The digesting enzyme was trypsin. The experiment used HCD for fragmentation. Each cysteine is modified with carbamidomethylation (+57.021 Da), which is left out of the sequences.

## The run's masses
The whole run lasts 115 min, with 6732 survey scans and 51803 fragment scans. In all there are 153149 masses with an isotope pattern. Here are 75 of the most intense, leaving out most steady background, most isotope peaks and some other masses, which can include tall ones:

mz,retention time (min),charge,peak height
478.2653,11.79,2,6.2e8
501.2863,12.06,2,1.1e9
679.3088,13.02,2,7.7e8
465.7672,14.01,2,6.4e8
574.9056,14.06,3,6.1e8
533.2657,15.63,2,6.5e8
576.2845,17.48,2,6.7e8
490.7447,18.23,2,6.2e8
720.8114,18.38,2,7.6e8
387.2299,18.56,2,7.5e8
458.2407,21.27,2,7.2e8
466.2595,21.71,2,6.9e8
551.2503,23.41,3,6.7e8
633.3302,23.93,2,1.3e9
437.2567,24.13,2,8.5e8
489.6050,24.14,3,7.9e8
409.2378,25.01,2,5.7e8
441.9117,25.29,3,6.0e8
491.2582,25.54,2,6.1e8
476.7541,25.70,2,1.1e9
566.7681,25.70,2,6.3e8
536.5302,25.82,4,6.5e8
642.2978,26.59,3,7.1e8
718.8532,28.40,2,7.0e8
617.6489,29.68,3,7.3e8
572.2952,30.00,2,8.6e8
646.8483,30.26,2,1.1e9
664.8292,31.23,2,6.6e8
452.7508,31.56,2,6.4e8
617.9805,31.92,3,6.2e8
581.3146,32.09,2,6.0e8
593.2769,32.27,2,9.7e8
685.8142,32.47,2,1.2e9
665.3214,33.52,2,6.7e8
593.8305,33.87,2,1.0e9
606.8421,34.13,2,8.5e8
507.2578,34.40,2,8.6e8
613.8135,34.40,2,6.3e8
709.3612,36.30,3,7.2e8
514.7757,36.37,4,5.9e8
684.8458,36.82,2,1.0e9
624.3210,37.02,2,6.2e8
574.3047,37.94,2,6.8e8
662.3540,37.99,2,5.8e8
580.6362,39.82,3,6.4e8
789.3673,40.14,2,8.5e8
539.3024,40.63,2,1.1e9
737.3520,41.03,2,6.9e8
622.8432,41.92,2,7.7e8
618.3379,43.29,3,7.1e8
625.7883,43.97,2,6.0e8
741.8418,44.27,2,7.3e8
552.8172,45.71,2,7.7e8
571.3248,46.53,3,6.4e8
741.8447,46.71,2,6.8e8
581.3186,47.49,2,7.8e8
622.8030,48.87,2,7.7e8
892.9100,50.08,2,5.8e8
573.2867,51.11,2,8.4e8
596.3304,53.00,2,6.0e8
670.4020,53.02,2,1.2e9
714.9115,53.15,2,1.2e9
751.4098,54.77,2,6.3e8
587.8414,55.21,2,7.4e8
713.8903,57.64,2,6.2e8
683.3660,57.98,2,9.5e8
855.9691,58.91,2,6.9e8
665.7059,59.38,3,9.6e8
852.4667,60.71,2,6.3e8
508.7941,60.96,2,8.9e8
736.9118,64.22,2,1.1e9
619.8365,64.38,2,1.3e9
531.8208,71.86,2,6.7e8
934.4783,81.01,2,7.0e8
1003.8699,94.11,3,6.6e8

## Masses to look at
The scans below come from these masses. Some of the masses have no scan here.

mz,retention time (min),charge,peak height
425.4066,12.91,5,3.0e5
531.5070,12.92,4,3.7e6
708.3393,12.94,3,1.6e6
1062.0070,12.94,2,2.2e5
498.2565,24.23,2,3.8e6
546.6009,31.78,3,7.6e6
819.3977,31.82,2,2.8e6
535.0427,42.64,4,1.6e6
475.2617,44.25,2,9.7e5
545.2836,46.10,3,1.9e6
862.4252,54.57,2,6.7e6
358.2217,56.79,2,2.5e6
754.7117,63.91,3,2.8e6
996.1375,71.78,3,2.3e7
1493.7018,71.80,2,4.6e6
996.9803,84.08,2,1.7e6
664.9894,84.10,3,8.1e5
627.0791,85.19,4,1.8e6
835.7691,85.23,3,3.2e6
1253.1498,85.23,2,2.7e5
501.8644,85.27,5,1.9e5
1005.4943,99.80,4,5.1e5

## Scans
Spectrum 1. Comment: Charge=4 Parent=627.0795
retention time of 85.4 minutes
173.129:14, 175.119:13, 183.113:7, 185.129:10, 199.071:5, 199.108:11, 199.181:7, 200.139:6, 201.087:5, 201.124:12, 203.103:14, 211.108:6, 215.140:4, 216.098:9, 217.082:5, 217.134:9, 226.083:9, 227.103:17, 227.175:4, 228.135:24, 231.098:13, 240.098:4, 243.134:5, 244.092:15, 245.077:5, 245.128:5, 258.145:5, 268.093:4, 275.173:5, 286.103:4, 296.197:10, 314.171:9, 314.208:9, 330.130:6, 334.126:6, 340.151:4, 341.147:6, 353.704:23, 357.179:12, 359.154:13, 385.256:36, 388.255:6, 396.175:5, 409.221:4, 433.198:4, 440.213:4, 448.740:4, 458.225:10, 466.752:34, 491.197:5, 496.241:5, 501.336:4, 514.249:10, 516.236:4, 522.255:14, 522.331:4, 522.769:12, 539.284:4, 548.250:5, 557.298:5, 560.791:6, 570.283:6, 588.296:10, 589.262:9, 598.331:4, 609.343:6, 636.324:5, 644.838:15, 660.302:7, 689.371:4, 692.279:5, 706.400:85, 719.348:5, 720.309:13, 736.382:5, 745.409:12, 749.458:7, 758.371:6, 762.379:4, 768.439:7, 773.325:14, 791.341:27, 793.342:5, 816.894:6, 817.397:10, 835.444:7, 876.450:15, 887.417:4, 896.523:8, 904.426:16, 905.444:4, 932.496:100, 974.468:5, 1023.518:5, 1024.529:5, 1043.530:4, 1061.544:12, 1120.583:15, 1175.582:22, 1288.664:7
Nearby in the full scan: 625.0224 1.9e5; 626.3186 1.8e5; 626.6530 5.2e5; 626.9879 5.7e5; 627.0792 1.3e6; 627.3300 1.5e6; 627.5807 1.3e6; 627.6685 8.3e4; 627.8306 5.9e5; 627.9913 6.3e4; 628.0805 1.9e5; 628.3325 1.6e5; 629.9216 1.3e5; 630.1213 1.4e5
Interpreted peaks: y(1) +R at 175.12, y(3) +PI at 385.26, y(5) +SH at 609.34, y(6) +P at 706.40, y(6)++ at 353.70, y(7) +E at 835.44, y(8) +P at 932.50, y(8)++ at 466.75, y(9) +E at 1061.54, y(10) +N at 1175.58, y(10)++ at 588.30, y(11) +I at 1288.66, y(11)++ at 644.84, y(18)++ at 1024.53, b(2) +TE at 231.10, b(3) +Q at 359.15, b(4) +V at 458.23, b(5) +M at 589.26, b(6) +M at 720.31, b(7) +A at 791.34, b(8) +L at 904.43, y(6)-NH3 at 689.37, y(7)-H2O++ at 409.22, y(9)-H2O at 1043.53, y(11)-NH3++ at 636.32, y(13)-NH3++ at 736.38, b(3)-H2O at 341.15, b(4)-H2O at 440.21, b(7)-H2O at 773.33, a(2) at 203.10, int(LS-CO) at 173.13, int(LS-H2O) at 183.11, int(EP-CO) at 199.11, int(LL-CO) at 199.18, int(QV-CO) at 200.14, int(LS) at 201.12, int(NE-CO) at 216.10, int(NE-H2O) at 226.08, int(EP) at 227.10, int(LL) at 227.18, int(QV) at 228.14, int(NE) at 244.09, int(LLS-H2O) at 296.20, int(LLS) at 314.21, int(MMA) at 334.13, int(EQV) at 357.18, int(PEPSH) at 548.25
Best hit: TEQVMMALLSLINEPEPSHPIR - 0.99
Probably co-isolated: ALEAEIMPFMDELIQK, 3+, precursor 626.65. Ions: b(2) at 185.13, y(2) at 275.17, b(3) at 314.17, y(3) at 388.26, b(5) at 514.25, y(6) at 745.41, b(7) at 758.37, y(7) at 876.45, y(8) at 1023.52

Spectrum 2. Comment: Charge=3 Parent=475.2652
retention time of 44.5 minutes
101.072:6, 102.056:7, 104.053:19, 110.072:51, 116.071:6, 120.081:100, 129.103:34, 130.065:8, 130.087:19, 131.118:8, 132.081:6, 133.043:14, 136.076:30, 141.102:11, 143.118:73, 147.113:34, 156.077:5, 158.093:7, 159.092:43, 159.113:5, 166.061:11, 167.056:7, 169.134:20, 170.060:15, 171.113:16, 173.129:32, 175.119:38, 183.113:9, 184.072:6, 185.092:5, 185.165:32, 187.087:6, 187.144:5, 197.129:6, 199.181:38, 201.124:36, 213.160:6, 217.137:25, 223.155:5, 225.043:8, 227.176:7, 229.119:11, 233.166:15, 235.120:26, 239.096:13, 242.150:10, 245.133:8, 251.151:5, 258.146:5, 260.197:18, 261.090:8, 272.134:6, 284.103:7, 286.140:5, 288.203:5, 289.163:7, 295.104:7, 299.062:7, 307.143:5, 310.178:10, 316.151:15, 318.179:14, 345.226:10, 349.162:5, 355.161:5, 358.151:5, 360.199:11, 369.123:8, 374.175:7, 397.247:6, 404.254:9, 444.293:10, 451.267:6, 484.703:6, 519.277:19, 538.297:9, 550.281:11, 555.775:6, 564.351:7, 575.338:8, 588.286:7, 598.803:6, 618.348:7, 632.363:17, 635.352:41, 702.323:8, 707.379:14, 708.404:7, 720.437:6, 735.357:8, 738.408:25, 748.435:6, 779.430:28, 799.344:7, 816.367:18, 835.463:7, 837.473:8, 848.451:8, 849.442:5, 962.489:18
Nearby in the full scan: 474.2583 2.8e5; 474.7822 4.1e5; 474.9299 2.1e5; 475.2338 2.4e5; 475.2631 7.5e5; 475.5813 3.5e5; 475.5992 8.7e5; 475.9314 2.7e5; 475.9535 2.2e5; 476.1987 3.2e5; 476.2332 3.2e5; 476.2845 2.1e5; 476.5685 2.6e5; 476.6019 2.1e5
Interpreted peaks: y(1) +R at 175.12, y(2) +I at 288.20, y(3) +G at 345.23, y(4) +V at 444.29, y(6) +CM at 735.36, y(8) +NL at 962.49, y(9)++ +H at 550.28, y(10)++ +P at 598.80, b(2) +LL at 227.18, b(5) +PHN at 575.34, b(7) +LC at 848.45, y(1)-NH3 at 158.09, a(2) at 199.18, immonium M at 104.05, immonium H at 110.07, immonium C(cam) at 133.04
Best hit: LLPHNLCMVGIR picked at isotope +1 - 0.98

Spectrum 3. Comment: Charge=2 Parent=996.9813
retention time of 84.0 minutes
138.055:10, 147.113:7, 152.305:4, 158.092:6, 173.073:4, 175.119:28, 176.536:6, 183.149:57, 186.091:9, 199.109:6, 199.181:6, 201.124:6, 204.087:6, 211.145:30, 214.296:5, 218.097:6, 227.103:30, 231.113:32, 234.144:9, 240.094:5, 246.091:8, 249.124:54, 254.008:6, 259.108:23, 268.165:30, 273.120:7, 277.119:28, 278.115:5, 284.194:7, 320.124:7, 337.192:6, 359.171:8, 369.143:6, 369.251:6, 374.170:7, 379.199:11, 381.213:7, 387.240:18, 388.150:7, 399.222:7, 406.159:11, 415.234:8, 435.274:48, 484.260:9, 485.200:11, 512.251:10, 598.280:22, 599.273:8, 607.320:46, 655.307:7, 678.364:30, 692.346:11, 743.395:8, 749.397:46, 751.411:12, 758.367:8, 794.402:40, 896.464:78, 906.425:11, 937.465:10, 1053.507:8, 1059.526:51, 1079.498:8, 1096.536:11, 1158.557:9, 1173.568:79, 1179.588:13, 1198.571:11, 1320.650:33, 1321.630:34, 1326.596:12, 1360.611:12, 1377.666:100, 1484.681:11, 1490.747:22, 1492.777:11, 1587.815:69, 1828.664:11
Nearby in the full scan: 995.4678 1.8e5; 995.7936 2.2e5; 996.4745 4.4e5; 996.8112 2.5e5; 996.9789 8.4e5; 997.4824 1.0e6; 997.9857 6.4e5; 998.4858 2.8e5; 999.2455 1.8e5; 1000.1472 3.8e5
Interpreted peaks: y(1) +R at 175.12, y(3) +FI at 435.27, y(5) +GD at 607.32, y(6) +A at 678.36, y(7) +A at 749.40, y(8) +F at 896.46, y(9) +Y at 1059.53, y(10) +N at 1173.57, y(11) +F at 1320.65, y(12) +G at 1377.67, y(13) +L at 1490.75, y(14) +P at 1587.82, y(14)++ at 794.40, b(2) +EF at 277.12, b(3) +E at 406.16, y(1)-NH3 at 158.09, b(2)-H2O at 259.11, b(3)-H2O at 388.15, b(4)-H2O at 485.20, b(5)-H2O at 598.28, b(6)-H2O at 655.31, b(9)-H2O at 1079.50, a(2) at 249.12, int(PL-CO) at 183.15, int(EP-CO) at 199.11, int(PL) at 211.15, int(EP) at 227.10, int(PLG) at 268.17, int(NY) at 278.12, int(GDF) at 320.12, int(FEP) at 374.17, int(PLGF) at 415.23, int(PLGFNY) at 692.35
Best hit: EFEPLGFNYFAAGDFIR - 0.99

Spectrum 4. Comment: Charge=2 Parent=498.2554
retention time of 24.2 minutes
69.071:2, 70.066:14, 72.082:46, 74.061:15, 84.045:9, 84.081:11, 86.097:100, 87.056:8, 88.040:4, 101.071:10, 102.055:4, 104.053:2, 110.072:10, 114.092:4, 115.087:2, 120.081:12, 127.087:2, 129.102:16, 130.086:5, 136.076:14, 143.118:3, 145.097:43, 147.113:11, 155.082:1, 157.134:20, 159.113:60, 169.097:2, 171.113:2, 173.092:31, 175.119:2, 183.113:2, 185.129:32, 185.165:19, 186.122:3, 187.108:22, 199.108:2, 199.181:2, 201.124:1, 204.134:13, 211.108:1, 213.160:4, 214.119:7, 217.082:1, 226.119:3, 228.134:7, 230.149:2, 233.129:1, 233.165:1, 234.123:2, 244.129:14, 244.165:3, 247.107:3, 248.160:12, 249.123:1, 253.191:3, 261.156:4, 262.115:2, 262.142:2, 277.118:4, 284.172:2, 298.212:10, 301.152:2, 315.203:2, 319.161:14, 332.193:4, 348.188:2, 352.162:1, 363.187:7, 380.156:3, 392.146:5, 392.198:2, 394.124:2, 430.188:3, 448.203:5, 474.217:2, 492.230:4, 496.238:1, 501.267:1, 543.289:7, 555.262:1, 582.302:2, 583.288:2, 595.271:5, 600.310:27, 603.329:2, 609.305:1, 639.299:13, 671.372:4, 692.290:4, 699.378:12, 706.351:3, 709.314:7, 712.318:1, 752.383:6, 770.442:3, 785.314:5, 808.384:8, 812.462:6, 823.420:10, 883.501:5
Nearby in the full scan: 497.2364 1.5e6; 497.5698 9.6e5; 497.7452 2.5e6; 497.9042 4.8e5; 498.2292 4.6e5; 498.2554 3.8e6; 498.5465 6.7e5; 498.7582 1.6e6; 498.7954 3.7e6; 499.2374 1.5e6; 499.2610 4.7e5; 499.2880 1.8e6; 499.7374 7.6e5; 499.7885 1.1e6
Interpreted peaks: y(1) +K at 147.11, y(2) +T at 248.16, y(3) +D at 363.19, y(4) +E at 492.23, y(5) +F at 639.30, y(6) +I at 752.38, y(7) +A at 823.42, b(2) +TA at 173.09, b(3) +A at 244.13, y(1)-H2O at 129.10, y(1)-NH3 at 130.09, y(2)-H2O at 230.15, y(4)-H2O at 474.22, b(2)-H2O at 155.08, b(3)-H2O at 226.12, a(1) at 74.06, a(2) at 145.10, int(FED) at 392.15, immonium E-H2O at 84.05, immonium K-NH3 at 84.08, immonium L/I at 86.10, immonium D at 88.04, immonium E at 102.06, immonium F at 120.08
Best hit: TAAIFEDTK - 0.99
Probably co-isolated: IALVGPNGAGK, 2+, precursor 498.80. Ions: b(2) at 185.13, y(2) at 204.13, b(3) at 298.21, y(4) at 332.19, y(6) at 543.29, y(7) at 600.31, y(8) at 699.38, y(9) at 812.46, y(10) at 883.50

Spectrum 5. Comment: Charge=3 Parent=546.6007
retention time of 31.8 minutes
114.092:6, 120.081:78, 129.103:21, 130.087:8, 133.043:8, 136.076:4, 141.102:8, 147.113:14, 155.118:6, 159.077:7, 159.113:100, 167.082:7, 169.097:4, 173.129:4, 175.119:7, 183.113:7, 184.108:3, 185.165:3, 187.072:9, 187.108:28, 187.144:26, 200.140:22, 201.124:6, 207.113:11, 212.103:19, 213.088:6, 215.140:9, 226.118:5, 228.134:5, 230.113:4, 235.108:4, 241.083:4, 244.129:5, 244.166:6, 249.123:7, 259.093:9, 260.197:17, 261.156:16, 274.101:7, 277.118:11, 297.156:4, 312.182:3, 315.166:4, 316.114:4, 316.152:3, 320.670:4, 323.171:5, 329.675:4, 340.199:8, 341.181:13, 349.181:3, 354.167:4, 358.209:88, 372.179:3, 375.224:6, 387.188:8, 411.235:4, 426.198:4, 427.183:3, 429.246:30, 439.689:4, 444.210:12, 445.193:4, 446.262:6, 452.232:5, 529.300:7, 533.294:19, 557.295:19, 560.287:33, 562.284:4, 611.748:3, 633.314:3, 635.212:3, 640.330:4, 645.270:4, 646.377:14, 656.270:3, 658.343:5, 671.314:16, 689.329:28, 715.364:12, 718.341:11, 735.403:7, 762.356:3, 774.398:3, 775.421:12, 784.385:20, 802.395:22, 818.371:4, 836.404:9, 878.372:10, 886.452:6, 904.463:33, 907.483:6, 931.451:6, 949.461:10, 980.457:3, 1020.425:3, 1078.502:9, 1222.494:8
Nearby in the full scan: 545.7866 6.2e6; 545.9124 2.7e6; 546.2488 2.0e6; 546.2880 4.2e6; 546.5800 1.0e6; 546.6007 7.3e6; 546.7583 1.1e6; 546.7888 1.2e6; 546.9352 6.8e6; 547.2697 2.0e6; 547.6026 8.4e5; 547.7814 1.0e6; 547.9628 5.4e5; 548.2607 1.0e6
Interpreted peaks: y(1) +K at 147.11, y(2) +N at 261.16, y(3) +P at 358.21, y(4) +A at 429.25, y(5) +M at 560.29, y(6) +E at 689.33, y(7) +F at 836.40, y(9) +GS at 980.46, b(3) +KGE at 315.17, b(4) +E at 444.21, b(5) +I at 557.30, b(6) +T at 658.34, b(6)++ at 329.68, b(7) +G at 715.36, b(8) +S at 802.40, b(9) +F at 949.46, b(10) +E at 1078.50, y(1)-H2O at 129.10, y(1)-NH3 at 130.09, y(2)-NH3 at 244.13, y(3)-H2O at 340.20, y(3)-NH3 at 341.18, y(4)-H2O at 411.24, y(6)-H2O at 671.31, b(2)-NH3 at 169.10, b(3)-H2O at 297.16, b(4)-H2O at 426.20, b(4)-NH3 at 427.18, b(6)-H2O at 640.33, b(6)-H2O++ at 320.67, b(7)-H2O++ at 349.18, b(8)-H2O at 784.39, b(9)-H2O at 931.45, a(5) at 529.30, a(8) at 774.40, int(TG) at 159.08, int(PN-CO) at 184.11, int(GE) at 187.07, int(IT-CO) at 187.14, int(SF-CO) at 207.11, int(PN) at 212.10, int(IT) at 215.14, int(SF) at 235.11, int(EE-H2O) at 241.08, int(FE-CO) at 249.12, int(EE) at 259.09, int(FE) at 277.12, int(GEE) at 316.11, int(EEI-H2O) at 354.17, int(EEI) at 372.18, immonium F at 120.08
Best hit: KGEEITGSFEMAPNK - 0.99
Probably co-isolated: SVEELSADIK, 2+, precursor 545.78. Ions: b(2) at 187.11, y(2) at 260.20, b(3) at 316.15, y(3) at 375.22, b(4) at 445.19, y(4) at 446.26, y(5) at 533.29, y(6) at 646.38, y(7) at 775.42, y(8) at 904.46

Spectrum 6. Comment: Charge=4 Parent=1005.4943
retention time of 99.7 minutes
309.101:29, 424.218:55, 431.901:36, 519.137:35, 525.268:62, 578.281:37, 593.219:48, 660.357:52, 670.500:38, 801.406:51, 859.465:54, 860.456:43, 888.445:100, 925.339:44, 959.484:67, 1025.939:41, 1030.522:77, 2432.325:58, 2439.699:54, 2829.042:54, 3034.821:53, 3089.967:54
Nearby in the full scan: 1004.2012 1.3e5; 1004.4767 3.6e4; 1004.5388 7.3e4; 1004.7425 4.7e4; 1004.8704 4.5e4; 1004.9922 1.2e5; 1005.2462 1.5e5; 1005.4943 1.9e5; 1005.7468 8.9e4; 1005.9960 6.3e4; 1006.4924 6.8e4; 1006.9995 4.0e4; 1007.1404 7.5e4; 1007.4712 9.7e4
Interpreted peaks: y(3) +YNK at 424.22, y(4) +T at 525.27, y(6) +YI at 801.41, y(7) +S at 888.45, y(8) +A at 959.48, y(9) +A at 1030.52, b(5) at 593.22
Best hit: DDFNTLAAQNPGFQVWVTGHSLGGAMASLAASYITYNK picked at isotope +3 - 0.55

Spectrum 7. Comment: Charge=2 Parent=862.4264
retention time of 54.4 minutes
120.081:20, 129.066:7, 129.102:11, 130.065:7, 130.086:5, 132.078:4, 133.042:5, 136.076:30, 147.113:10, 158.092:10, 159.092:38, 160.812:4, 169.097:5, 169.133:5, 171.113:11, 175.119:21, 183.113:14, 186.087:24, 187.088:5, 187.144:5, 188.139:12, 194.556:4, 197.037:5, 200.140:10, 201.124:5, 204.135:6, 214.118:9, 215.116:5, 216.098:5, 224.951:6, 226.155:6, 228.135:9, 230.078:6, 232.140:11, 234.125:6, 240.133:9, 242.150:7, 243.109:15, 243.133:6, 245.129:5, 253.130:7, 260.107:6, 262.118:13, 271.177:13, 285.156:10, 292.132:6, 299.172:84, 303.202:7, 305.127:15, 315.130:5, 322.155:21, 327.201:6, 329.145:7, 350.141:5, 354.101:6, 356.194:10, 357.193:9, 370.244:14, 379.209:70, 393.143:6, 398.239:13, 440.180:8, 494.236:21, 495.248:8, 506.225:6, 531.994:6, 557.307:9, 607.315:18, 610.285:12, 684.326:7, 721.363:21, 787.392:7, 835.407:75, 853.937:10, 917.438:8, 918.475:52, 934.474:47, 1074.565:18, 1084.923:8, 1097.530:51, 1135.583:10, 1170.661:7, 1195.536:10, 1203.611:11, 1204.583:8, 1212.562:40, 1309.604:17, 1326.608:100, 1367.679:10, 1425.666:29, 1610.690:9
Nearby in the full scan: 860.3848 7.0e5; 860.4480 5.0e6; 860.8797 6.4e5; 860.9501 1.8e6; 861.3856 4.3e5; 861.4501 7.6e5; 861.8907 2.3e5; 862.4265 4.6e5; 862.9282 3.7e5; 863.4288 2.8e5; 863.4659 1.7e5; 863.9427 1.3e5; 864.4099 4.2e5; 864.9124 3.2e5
Interpreted peaks: y(1) +R at 175.12, y(2) +G at 232.14, y(3) +F at 379.21, y(4) +D at 494.24, y(5) +L at 607.32, y(6) +N at 721.36, y(7) +N at 835.41, y(8) +V at 934.47, y(9) +Y at 1097.53, y(10) +D at 1212.56, y(11) +N at 1326.61, y(12) +V at 1425.67, b(2) +IG at 171.11, b(3) +Q at 299.17, b(4) +V at 398.24, y(1)-NH3 at 158.09, y(2)-NH3 at 215.12, y(10)-NH3 at 1195.54, b(6)-NH3 at 610.29, a(3) at 271.18, a(4) at 370.24, int(GQ) at 186.09, int(QV-CO) at 200.14, int(VN) at 214.12, int(QV) at 228.14, int(ND) at 230.08, int(GQV) at 285.16, int(VND) at 329.15, int(NDY) at 393.14, immonium F at 120.08, immonium Y at 136.08
Best hit: IGQVNDYVNNLDFGR - 0.99

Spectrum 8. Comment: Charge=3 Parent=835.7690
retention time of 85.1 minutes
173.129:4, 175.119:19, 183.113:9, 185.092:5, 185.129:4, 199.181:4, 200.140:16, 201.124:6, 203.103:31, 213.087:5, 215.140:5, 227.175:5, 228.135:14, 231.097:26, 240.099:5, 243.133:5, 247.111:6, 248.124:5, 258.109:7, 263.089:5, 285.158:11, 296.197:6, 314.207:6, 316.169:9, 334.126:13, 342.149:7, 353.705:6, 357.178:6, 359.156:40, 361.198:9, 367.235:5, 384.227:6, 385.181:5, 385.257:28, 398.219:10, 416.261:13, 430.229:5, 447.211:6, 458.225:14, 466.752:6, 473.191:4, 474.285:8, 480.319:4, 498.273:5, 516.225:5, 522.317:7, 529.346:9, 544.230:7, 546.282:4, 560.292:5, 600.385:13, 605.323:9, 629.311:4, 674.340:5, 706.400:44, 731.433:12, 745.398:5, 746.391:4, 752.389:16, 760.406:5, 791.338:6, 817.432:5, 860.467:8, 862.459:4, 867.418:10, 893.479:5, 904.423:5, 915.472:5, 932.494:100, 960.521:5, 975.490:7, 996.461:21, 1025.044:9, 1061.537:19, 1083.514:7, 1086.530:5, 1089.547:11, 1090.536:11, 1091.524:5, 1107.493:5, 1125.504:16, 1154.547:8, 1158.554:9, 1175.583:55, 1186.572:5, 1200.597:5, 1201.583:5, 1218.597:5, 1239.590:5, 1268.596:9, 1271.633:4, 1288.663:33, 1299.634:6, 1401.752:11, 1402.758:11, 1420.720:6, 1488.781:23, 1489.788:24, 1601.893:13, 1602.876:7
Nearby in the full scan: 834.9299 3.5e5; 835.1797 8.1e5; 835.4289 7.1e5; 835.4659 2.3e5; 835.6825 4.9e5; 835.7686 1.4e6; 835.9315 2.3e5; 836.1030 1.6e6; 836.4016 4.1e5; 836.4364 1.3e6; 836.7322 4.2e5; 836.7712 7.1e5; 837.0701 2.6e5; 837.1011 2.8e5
Same neutral mass as scan 1, in a different charge state and at about the same time. Recurring here: that scan's y(3), y(6), y(6)++, y(8), y(8)++, y(9), y(10) and y(11).
Interpreted peaks: y(1) +R at 175.12, y(3) +PI at 385.26, y(4) +H at 522.32, y(6) +PS at 706.40, y(6)++ at 353.71, y(8) +PE at 932.49, y(8)++ at 466.75, y(9) +E at 1061.54, y(10) +N at 1175.58, y(11) +I at 1288.66, y(12) +L at 1401.75, y(13) +S at 1488.78, b(2) +TE at 231.10, b(3) +Q at 359.16, b(4) +V at 458.23, b(7) +MMA at 791.34, b(8) +L at 904.42, y(7)-H2O at 817.43, y(8)-NH3 at 915.47, y(10)-NH3 at 1158.55, y(11)-NH3 at 1271.63, b(2)-H2O at 213.09, b(10)-H2O at 1086.53, b(11)-NH3 at 1200.60, a(2) at 203.10, a(4) at 430.23, int(LS-CO) at 173.13, int(LS-H2O) at 183.11, int(PS) at 185.09, int(AL) at 185.13, int(LL-CO) at 199.18, int(QV-CO) at 200.14, int(LS) at 201.12, int(LL) at 227.18, int(QV) at 228.14, int(EQ-H2O) at 240.10, int(EQ) at 258.11, int(MM) at 263.09, int(LLS-H2O) at 296.20, int(LLS) at 314.21, int(MAL) at 316.17, int(MMA) at 334.13, int(EQV) at 357.18, int(MMAL) at 447.21, y(12) iso1 at 1402.76, y(13) iso1 at 1489.79
Best hit: TEQVMMALLSLINEPEPSHPIR - 0.99

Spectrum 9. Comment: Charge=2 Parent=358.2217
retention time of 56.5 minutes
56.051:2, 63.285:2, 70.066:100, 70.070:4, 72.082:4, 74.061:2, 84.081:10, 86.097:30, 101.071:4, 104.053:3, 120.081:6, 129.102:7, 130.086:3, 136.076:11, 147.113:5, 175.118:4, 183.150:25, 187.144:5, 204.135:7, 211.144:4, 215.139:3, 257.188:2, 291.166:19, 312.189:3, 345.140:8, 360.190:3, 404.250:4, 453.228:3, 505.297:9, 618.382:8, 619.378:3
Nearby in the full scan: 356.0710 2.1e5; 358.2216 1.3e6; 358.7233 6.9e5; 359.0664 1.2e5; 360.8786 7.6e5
Interpreted peaks: y(1) +K at 147.11, y(2) +G at 204.14, y(3) +S at 291.17, y(4) +I at 404.25, y(5) +T at 505.30, y(6) +L at 618.38, b(2) +PL at 211.14, b(3) +T at 312.19, y(1)-H2O at 129.10, y(1)-NH3 at 130.09, a(2) at 183.15, int(LT-CO) at 187.14, int(LT) at 215.14, immonium P at 70.07, immonium T at 74.06, immonium K-NH3 at 84.08, immonium L/I at 86.10
Best hit: PLTISGK - 0.99

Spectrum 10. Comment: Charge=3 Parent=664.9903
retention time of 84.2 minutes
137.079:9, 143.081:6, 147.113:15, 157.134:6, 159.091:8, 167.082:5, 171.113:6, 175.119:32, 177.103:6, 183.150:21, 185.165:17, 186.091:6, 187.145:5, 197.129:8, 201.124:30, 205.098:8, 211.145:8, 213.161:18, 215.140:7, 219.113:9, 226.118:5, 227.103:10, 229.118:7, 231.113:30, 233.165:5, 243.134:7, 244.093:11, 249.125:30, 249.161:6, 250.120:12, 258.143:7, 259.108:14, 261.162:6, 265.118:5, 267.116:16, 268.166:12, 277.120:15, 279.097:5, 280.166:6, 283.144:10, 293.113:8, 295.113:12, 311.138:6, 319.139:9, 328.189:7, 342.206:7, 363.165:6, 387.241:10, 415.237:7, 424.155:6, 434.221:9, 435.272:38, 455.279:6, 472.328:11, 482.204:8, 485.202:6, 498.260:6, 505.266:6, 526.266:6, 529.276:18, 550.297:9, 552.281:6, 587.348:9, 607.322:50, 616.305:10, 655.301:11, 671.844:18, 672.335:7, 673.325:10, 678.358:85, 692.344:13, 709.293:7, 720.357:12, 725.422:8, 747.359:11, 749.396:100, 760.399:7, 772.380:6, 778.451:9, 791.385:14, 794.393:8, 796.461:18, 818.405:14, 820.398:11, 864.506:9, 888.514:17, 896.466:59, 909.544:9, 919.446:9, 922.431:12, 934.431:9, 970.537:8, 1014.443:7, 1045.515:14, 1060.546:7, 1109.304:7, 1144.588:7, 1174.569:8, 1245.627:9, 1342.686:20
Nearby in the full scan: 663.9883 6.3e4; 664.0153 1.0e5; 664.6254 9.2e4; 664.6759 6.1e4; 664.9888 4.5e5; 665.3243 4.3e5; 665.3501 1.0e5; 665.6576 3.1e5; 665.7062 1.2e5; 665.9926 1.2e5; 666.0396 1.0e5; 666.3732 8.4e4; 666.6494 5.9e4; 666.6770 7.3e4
Same neutral mass as scan 3, in a different charge state and at about the same time. The peaks in common include that scan's b(2), y(1), y(3), y(5), y(6), y(7), y(8) and y(14)++.
Interpreted peaks: y(1) +R at 175.12, y(3) +FI at 435.27, y(4) +D at 550.30, y(5) +G at 607.32, y(6) +A at 678.36, y(7) +A at 749.40, y(8) +F at 896.47, y(14)++ at 794.39, b(2) +EF at 277.12, b(5) +EPL at 616.31, b(6) +G at 673.33, b(7) +F at 820.40, b(8) +N at 934.43, b(2)-H2O at 259.11, b(4)-H2O at 485.20, b(6)-H2O at 655.30, a(2) at 249.13, int(AGD) at 244.09, int(PLG) at 268.17, int(GFN) at 319.14, int(PLGF) at 415.24, int(GFNY) at 482.20, int(PLGFN) at 529.28, int(PLGFNY) at 692.34
Best hit: EFEPLGFNYFAAGDFIR - 0.99

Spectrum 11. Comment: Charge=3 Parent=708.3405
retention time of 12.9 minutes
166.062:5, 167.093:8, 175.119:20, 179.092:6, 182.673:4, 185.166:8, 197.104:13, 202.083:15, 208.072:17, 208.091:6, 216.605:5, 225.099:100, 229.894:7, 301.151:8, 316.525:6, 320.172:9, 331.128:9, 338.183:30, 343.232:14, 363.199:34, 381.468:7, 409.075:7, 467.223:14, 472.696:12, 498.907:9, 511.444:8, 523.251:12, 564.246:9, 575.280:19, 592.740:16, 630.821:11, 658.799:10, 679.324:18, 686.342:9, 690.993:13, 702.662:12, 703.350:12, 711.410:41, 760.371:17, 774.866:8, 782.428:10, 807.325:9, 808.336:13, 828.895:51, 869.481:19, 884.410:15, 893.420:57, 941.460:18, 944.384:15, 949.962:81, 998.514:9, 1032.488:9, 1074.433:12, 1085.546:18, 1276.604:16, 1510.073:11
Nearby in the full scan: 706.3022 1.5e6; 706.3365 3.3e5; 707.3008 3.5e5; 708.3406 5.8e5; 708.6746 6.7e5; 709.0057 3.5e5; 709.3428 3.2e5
Interpreted peaks: y(1) +R at 175.12, y(3) +ST at 363.20, y(5) +PD at 575.28, y(6) +Q at 703.35, y(10) at 1032.49, y(12) +PF at 1276.60, y(14)++ +SR at 760.37, y(15)++ +H at 828.90, y(16)++ +E at 893.42, y(17)++ +L at 949.96, b(2) +SH at 225.10, b(3) +L at 338.18, b(4) +E at 467.22, b(14)++ at 774.87, y(16)-H2O++ at 884.41, y(17)-NH3++ at 941.46, b(3)-H2O at 320.17, a(2) at 197.10, precursor-NH3+++ at 702.66, int(NS) at 202.08
Best hit: SHLEHSRPFGNSAQPDSTR - 0.99

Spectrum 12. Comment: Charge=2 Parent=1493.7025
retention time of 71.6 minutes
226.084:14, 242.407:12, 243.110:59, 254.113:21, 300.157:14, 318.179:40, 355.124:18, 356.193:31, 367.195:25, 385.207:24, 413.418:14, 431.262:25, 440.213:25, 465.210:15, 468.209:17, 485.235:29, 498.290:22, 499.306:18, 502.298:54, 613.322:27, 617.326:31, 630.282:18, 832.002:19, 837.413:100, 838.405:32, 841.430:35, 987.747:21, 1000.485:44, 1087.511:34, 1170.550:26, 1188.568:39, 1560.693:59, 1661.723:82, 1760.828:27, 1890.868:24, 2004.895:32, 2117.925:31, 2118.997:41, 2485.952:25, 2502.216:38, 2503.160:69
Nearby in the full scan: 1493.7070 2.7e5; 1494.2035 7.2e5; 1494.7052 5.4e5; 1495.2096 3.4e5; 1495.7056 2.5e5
Interpreted peaks: y(3) +NGK at 318.18, y(4) +L at 431.26, y(5) +A at 502.30, y(6) +D at 617.33, y(8) +GY at 837.41, y(9) +Y at 1000.49, y(10) +S at 1087.51, y(11) +T at 1188.57, y(15) at 1560.69, y(16) +T at 1661.72, y(17) +V at 1760.83, y(19) +DE at 2004.90, y(20) +I at 2117.93, b(3) +NAG at 243.11, b(4) +L at 356.19, b(5) +E at 485.24, y(11)-H2O at 1170.55, b(3)-NH3 at 226.08, b(5)-NH3 at 468.21, int(GLE) at 300.16, int(PSSI) at 385.21, int(PSSII) at 498.29, int(PSSIID) at 613.32
Best hit: NAGLEPSSIIDEVTGNSNTSYGYDALNGK - 0.99

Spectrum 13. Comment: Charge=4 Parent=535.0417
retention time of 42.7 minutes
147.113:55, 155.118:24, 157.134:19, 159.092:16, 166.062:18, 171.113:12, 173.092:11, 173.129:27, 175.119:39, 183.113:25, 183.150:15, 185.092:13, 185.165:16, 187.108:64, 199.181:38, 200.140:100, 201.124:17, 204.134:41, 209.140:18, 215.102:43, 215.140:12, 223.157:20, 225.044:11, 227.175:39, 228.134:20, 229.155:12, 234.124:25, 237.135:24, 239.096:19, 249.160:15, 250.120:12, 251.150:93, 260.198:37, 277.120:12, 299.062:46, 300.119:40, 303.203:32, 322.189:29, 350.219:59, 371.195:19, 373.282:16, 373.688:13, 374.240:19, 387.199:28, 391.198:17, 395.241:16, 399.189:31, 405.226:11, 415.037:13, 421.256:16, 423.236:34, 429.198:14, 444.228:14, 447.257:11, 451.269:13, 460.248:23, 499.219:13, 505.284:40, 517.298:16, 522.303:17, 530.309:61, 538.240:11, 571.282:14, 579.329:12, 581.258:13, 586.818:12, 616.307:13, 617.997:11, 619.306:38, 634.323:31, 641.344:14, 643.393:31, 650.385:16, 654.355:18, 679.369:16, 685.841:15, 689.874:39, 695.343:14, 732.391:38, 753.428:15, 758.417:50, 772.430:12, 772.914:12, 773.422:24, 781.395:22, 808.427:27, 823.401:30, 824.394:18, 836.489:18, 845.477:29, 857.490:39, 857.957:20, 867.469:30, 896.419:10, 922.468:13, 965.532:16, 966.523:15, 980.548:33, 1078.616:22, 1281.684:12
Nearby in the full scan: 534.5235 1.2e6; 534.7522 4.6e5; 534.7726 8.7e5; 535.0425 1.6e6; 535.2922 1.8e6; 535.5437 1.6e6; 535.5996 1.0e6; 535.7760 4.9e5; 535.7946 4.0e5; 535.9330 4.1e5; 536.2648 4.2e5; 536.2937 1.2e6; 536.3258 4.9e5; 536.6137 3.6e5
Interpreted peaks: y(1) +K at 147.11, y(2) +L at 260.20, y(3) +L at 373.28, y(5) +NY at 650.39, y(7) +SV at 836.49, y(8) +E at 965.53, y(9) +L at 1078.62, y(14)++ at 772.91, y(15)++ +A at 808.43, y(16)++ +V at 857.96, y(17)+++ +H at 618.00, y(19)+++ +AL at 679.37, b(2) +TA at 173.09, b(4) +LH at 423.24, b(5) +V at 522.30, b(10) at 922.47, b(12)++ +HL at 586.82, b(4)-H2O at 405.23, b(14)-H2O++ at 685.84, a(4) at 395.24
Best hit: TALHVAASNGHLESVNYLLK - 0.99
Probably co-isolated: IHVTQEDFEMAVGK, 3+, precursor 535.27. Ions: y(2) at 204.13, b(2) at 251.15, y(3) at 303.20, b(3) at 350.22, y(4) at 374.24, b(4) at 451.27, y(5) at 505.28, b(5) at 579.33, y(6) at 634.32, y(7) at 781.40, b(7) at 823.40, y(8) at 896.42

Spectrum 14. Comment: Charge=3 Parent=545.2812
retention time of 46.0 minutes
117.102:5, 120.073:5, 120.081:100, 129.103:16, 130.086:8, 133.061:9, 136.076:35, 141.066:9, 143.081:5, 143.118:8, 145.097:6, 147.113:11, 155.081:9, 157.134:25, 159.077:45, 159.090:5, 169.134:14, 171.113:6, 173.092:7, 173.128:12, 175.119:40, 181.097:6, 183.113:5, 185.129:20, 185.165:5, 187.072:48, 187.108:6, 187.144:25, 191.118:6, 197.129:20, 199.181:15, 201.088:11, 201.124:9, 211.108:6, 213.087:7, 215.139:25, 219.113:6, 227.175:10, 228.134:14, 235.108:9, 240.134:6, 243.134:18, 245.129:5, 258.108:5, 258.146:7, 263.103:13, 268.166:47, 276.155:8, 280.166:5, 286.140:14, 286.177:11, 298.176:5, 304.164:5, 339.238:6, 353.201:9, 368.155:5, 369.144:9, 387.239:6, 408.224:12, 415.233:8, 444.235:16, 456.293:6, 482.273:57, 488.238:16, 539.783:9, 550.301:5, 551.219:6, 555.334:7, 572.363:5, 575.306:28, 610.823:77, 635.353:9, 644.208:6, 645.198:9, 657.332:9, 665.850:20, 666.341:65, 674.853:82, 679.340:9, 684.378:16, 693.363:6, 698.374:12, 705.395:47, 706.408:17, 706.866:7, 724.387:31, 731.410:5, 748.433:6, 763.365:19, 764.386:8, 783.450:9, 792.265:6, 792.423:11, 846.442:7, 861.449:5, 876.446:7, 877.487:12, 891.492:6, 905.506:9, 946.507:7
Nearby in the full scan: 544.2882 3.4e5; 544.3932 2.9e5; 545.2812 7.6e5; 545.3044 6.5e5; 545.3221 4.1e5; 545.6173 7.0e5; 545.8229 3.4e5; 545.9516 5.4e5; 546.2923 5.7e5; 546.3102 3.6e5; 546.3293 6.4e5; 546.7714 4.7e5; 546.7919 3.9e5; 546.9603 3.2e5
Interpreted peaks: y(1) +R at 175.12, y(4) +QLR at 572.36, y(7)++ +YVE at 482.27, y(8)++ +D at 539.78, y(9)++ +A at 575.31, y(10)++ +A at 610.82, y(11)++ +Q at 674.85, y(12)++ +V at 724.39, b(2) +DA at 187.07, b(3) +V at 286.14, y(4)-NH3 at 555.33, y(5)-NH3 at 684.38, y(6)-NH3 at 783.45, y(7)-NH3 at 946.51, y(11)-H2O++ at 665.85, y(11)-NH3++ at 666.34, a(2) at 159.08, a(3) at 258.15, int(AAD) at 258.11, immonium Y at 136.08
Best hit: DAVQAADYVEQLRR - 0.99

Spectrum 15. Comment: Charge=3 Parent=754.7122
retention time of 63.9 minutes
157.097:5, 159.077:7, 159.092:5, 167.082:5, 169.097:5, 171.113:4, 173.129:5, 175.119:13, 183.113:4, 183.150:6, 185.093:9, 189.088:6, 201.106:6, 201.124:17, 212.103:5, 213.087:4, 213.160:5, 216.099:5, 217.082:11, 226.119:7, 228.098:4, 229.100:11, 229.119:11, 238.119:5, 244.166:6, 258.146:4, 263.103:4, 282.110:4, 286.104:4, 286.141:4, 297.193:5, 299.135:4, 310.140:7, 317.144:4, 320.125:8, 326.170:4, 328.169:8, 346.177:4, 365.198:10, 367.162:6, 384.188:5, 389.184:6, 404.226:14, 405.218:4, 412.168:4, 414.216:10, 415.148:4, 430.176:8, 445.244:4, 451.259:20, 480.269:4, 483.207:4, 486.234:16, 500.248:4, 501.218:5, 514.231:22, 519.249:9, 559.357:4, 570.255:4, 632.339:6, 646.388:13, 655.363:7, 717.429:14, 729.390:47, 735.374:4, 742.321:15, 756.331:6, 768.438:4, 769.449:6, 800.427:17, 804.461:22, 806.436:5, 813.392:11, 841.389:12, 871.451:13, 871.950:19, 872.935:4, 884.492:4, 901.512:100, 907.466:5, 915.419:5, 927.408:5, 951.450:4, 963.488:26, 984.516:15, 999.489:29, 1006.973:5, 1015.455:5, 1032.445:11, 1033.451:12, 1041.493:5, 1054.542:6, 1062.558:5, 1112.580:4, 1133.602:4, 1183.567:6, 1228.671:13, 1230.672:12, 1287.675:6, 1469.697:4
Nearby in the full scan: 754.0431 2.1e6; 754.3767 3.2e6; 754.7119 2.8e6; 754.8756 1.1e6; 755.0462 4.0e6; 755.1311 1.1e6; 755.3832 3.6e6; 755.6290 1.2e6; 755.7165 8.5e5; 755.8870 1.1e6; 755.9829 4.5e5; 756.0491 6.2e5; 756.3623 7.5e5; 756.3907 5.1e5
Interpreted peaks: y(1) +R at 175.12, y(5) at 559.36, y(6) +S at 646.39, y(7) +A at 717.43, y(8) +S at 804.46, y(9) +P at 901.51, y(9)++ at 451.26, y(12) +PMV at 1228.67, y(17)++ at 871.45, b(2) +AS at 159.08, b(4) +AS at 317.14, b(11) at 1032.45, y(9)-NH3 at 884.49, y(19)-H2O++ at 963.49, b(3)-H2O at 212.10, b(4)-H2O at 299.14, b(5)-H2O at 430.18, b(6)-H2O at 501.22, int(PPD) at 310.14, int(DGF) at 320.13, int(PMV) at 328.17, int(PPDG) at 367.16, int(PPDGF) at 514.23, y(17)++ iso1 at 871.95, b(11) iso1 at 1033.45
Best hit: ASASMAPPDGFPMVPSASSALIR picked at isotope +2 - 0.90

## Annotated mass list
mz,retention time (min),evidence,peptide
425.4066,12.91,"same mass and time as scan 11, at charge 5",SHLEHSRPFGNSAQPDSTR
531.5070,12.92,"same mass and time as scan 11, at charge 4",SHLEHSRPFGNSAQPDSTR
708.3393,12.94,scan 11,SHLEHSRPFGNSAQPDSTR
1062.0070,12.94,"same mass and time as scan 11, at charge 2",SHLEHSRPFGNSAQPDSTR
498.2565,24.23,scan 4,TAAIFEDTK
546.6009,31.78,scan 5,KGEEITGSFEMAPNK
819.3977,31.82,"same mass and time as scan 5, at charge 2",KGEEITGSFEMAPNK
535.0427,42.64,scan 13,TALHVAASNGHLESVNYLLK
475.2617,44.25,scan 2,LLPHNLCMVGIR picked at isotope +1
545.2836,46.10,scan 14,DAVQAADYVEQLRR
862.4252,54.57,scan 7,IGQVNDYVNNLDFGR
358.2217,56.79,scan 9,PLTISGK
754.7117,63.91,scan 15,ASASMAPPDGFPMVPSASSALIR picked at isotope +2
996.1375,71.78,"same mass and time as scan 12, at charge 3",NAGLEPSSIIDEVTGNSNTSYGYDALNGK
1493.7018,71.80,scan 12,NAGLEPSSIIDEVTGNSNTSYGYDALNGK
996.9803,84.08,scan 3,EFEPLGFNYFAAGDFIR
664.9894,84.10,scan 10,EFEPLGFNYFAAGDFIR
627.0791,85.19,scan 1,TEQVMMALLSLINEPEPSHPIR
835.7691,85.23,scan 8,TEQVMMALLSLINEPEPSHPIR
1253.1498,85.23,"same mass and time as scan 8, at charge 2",TEQVMMALLSLINEPEPSHPIR
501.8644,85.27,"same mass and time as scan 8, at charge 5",TEQVMMALLSLINEPEPSHPIR
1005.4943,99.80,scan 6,DDFNTLAAQNPGFQVWVTGHSLGGAMASLAASYITYNK picked at isotope +3 (uncertain)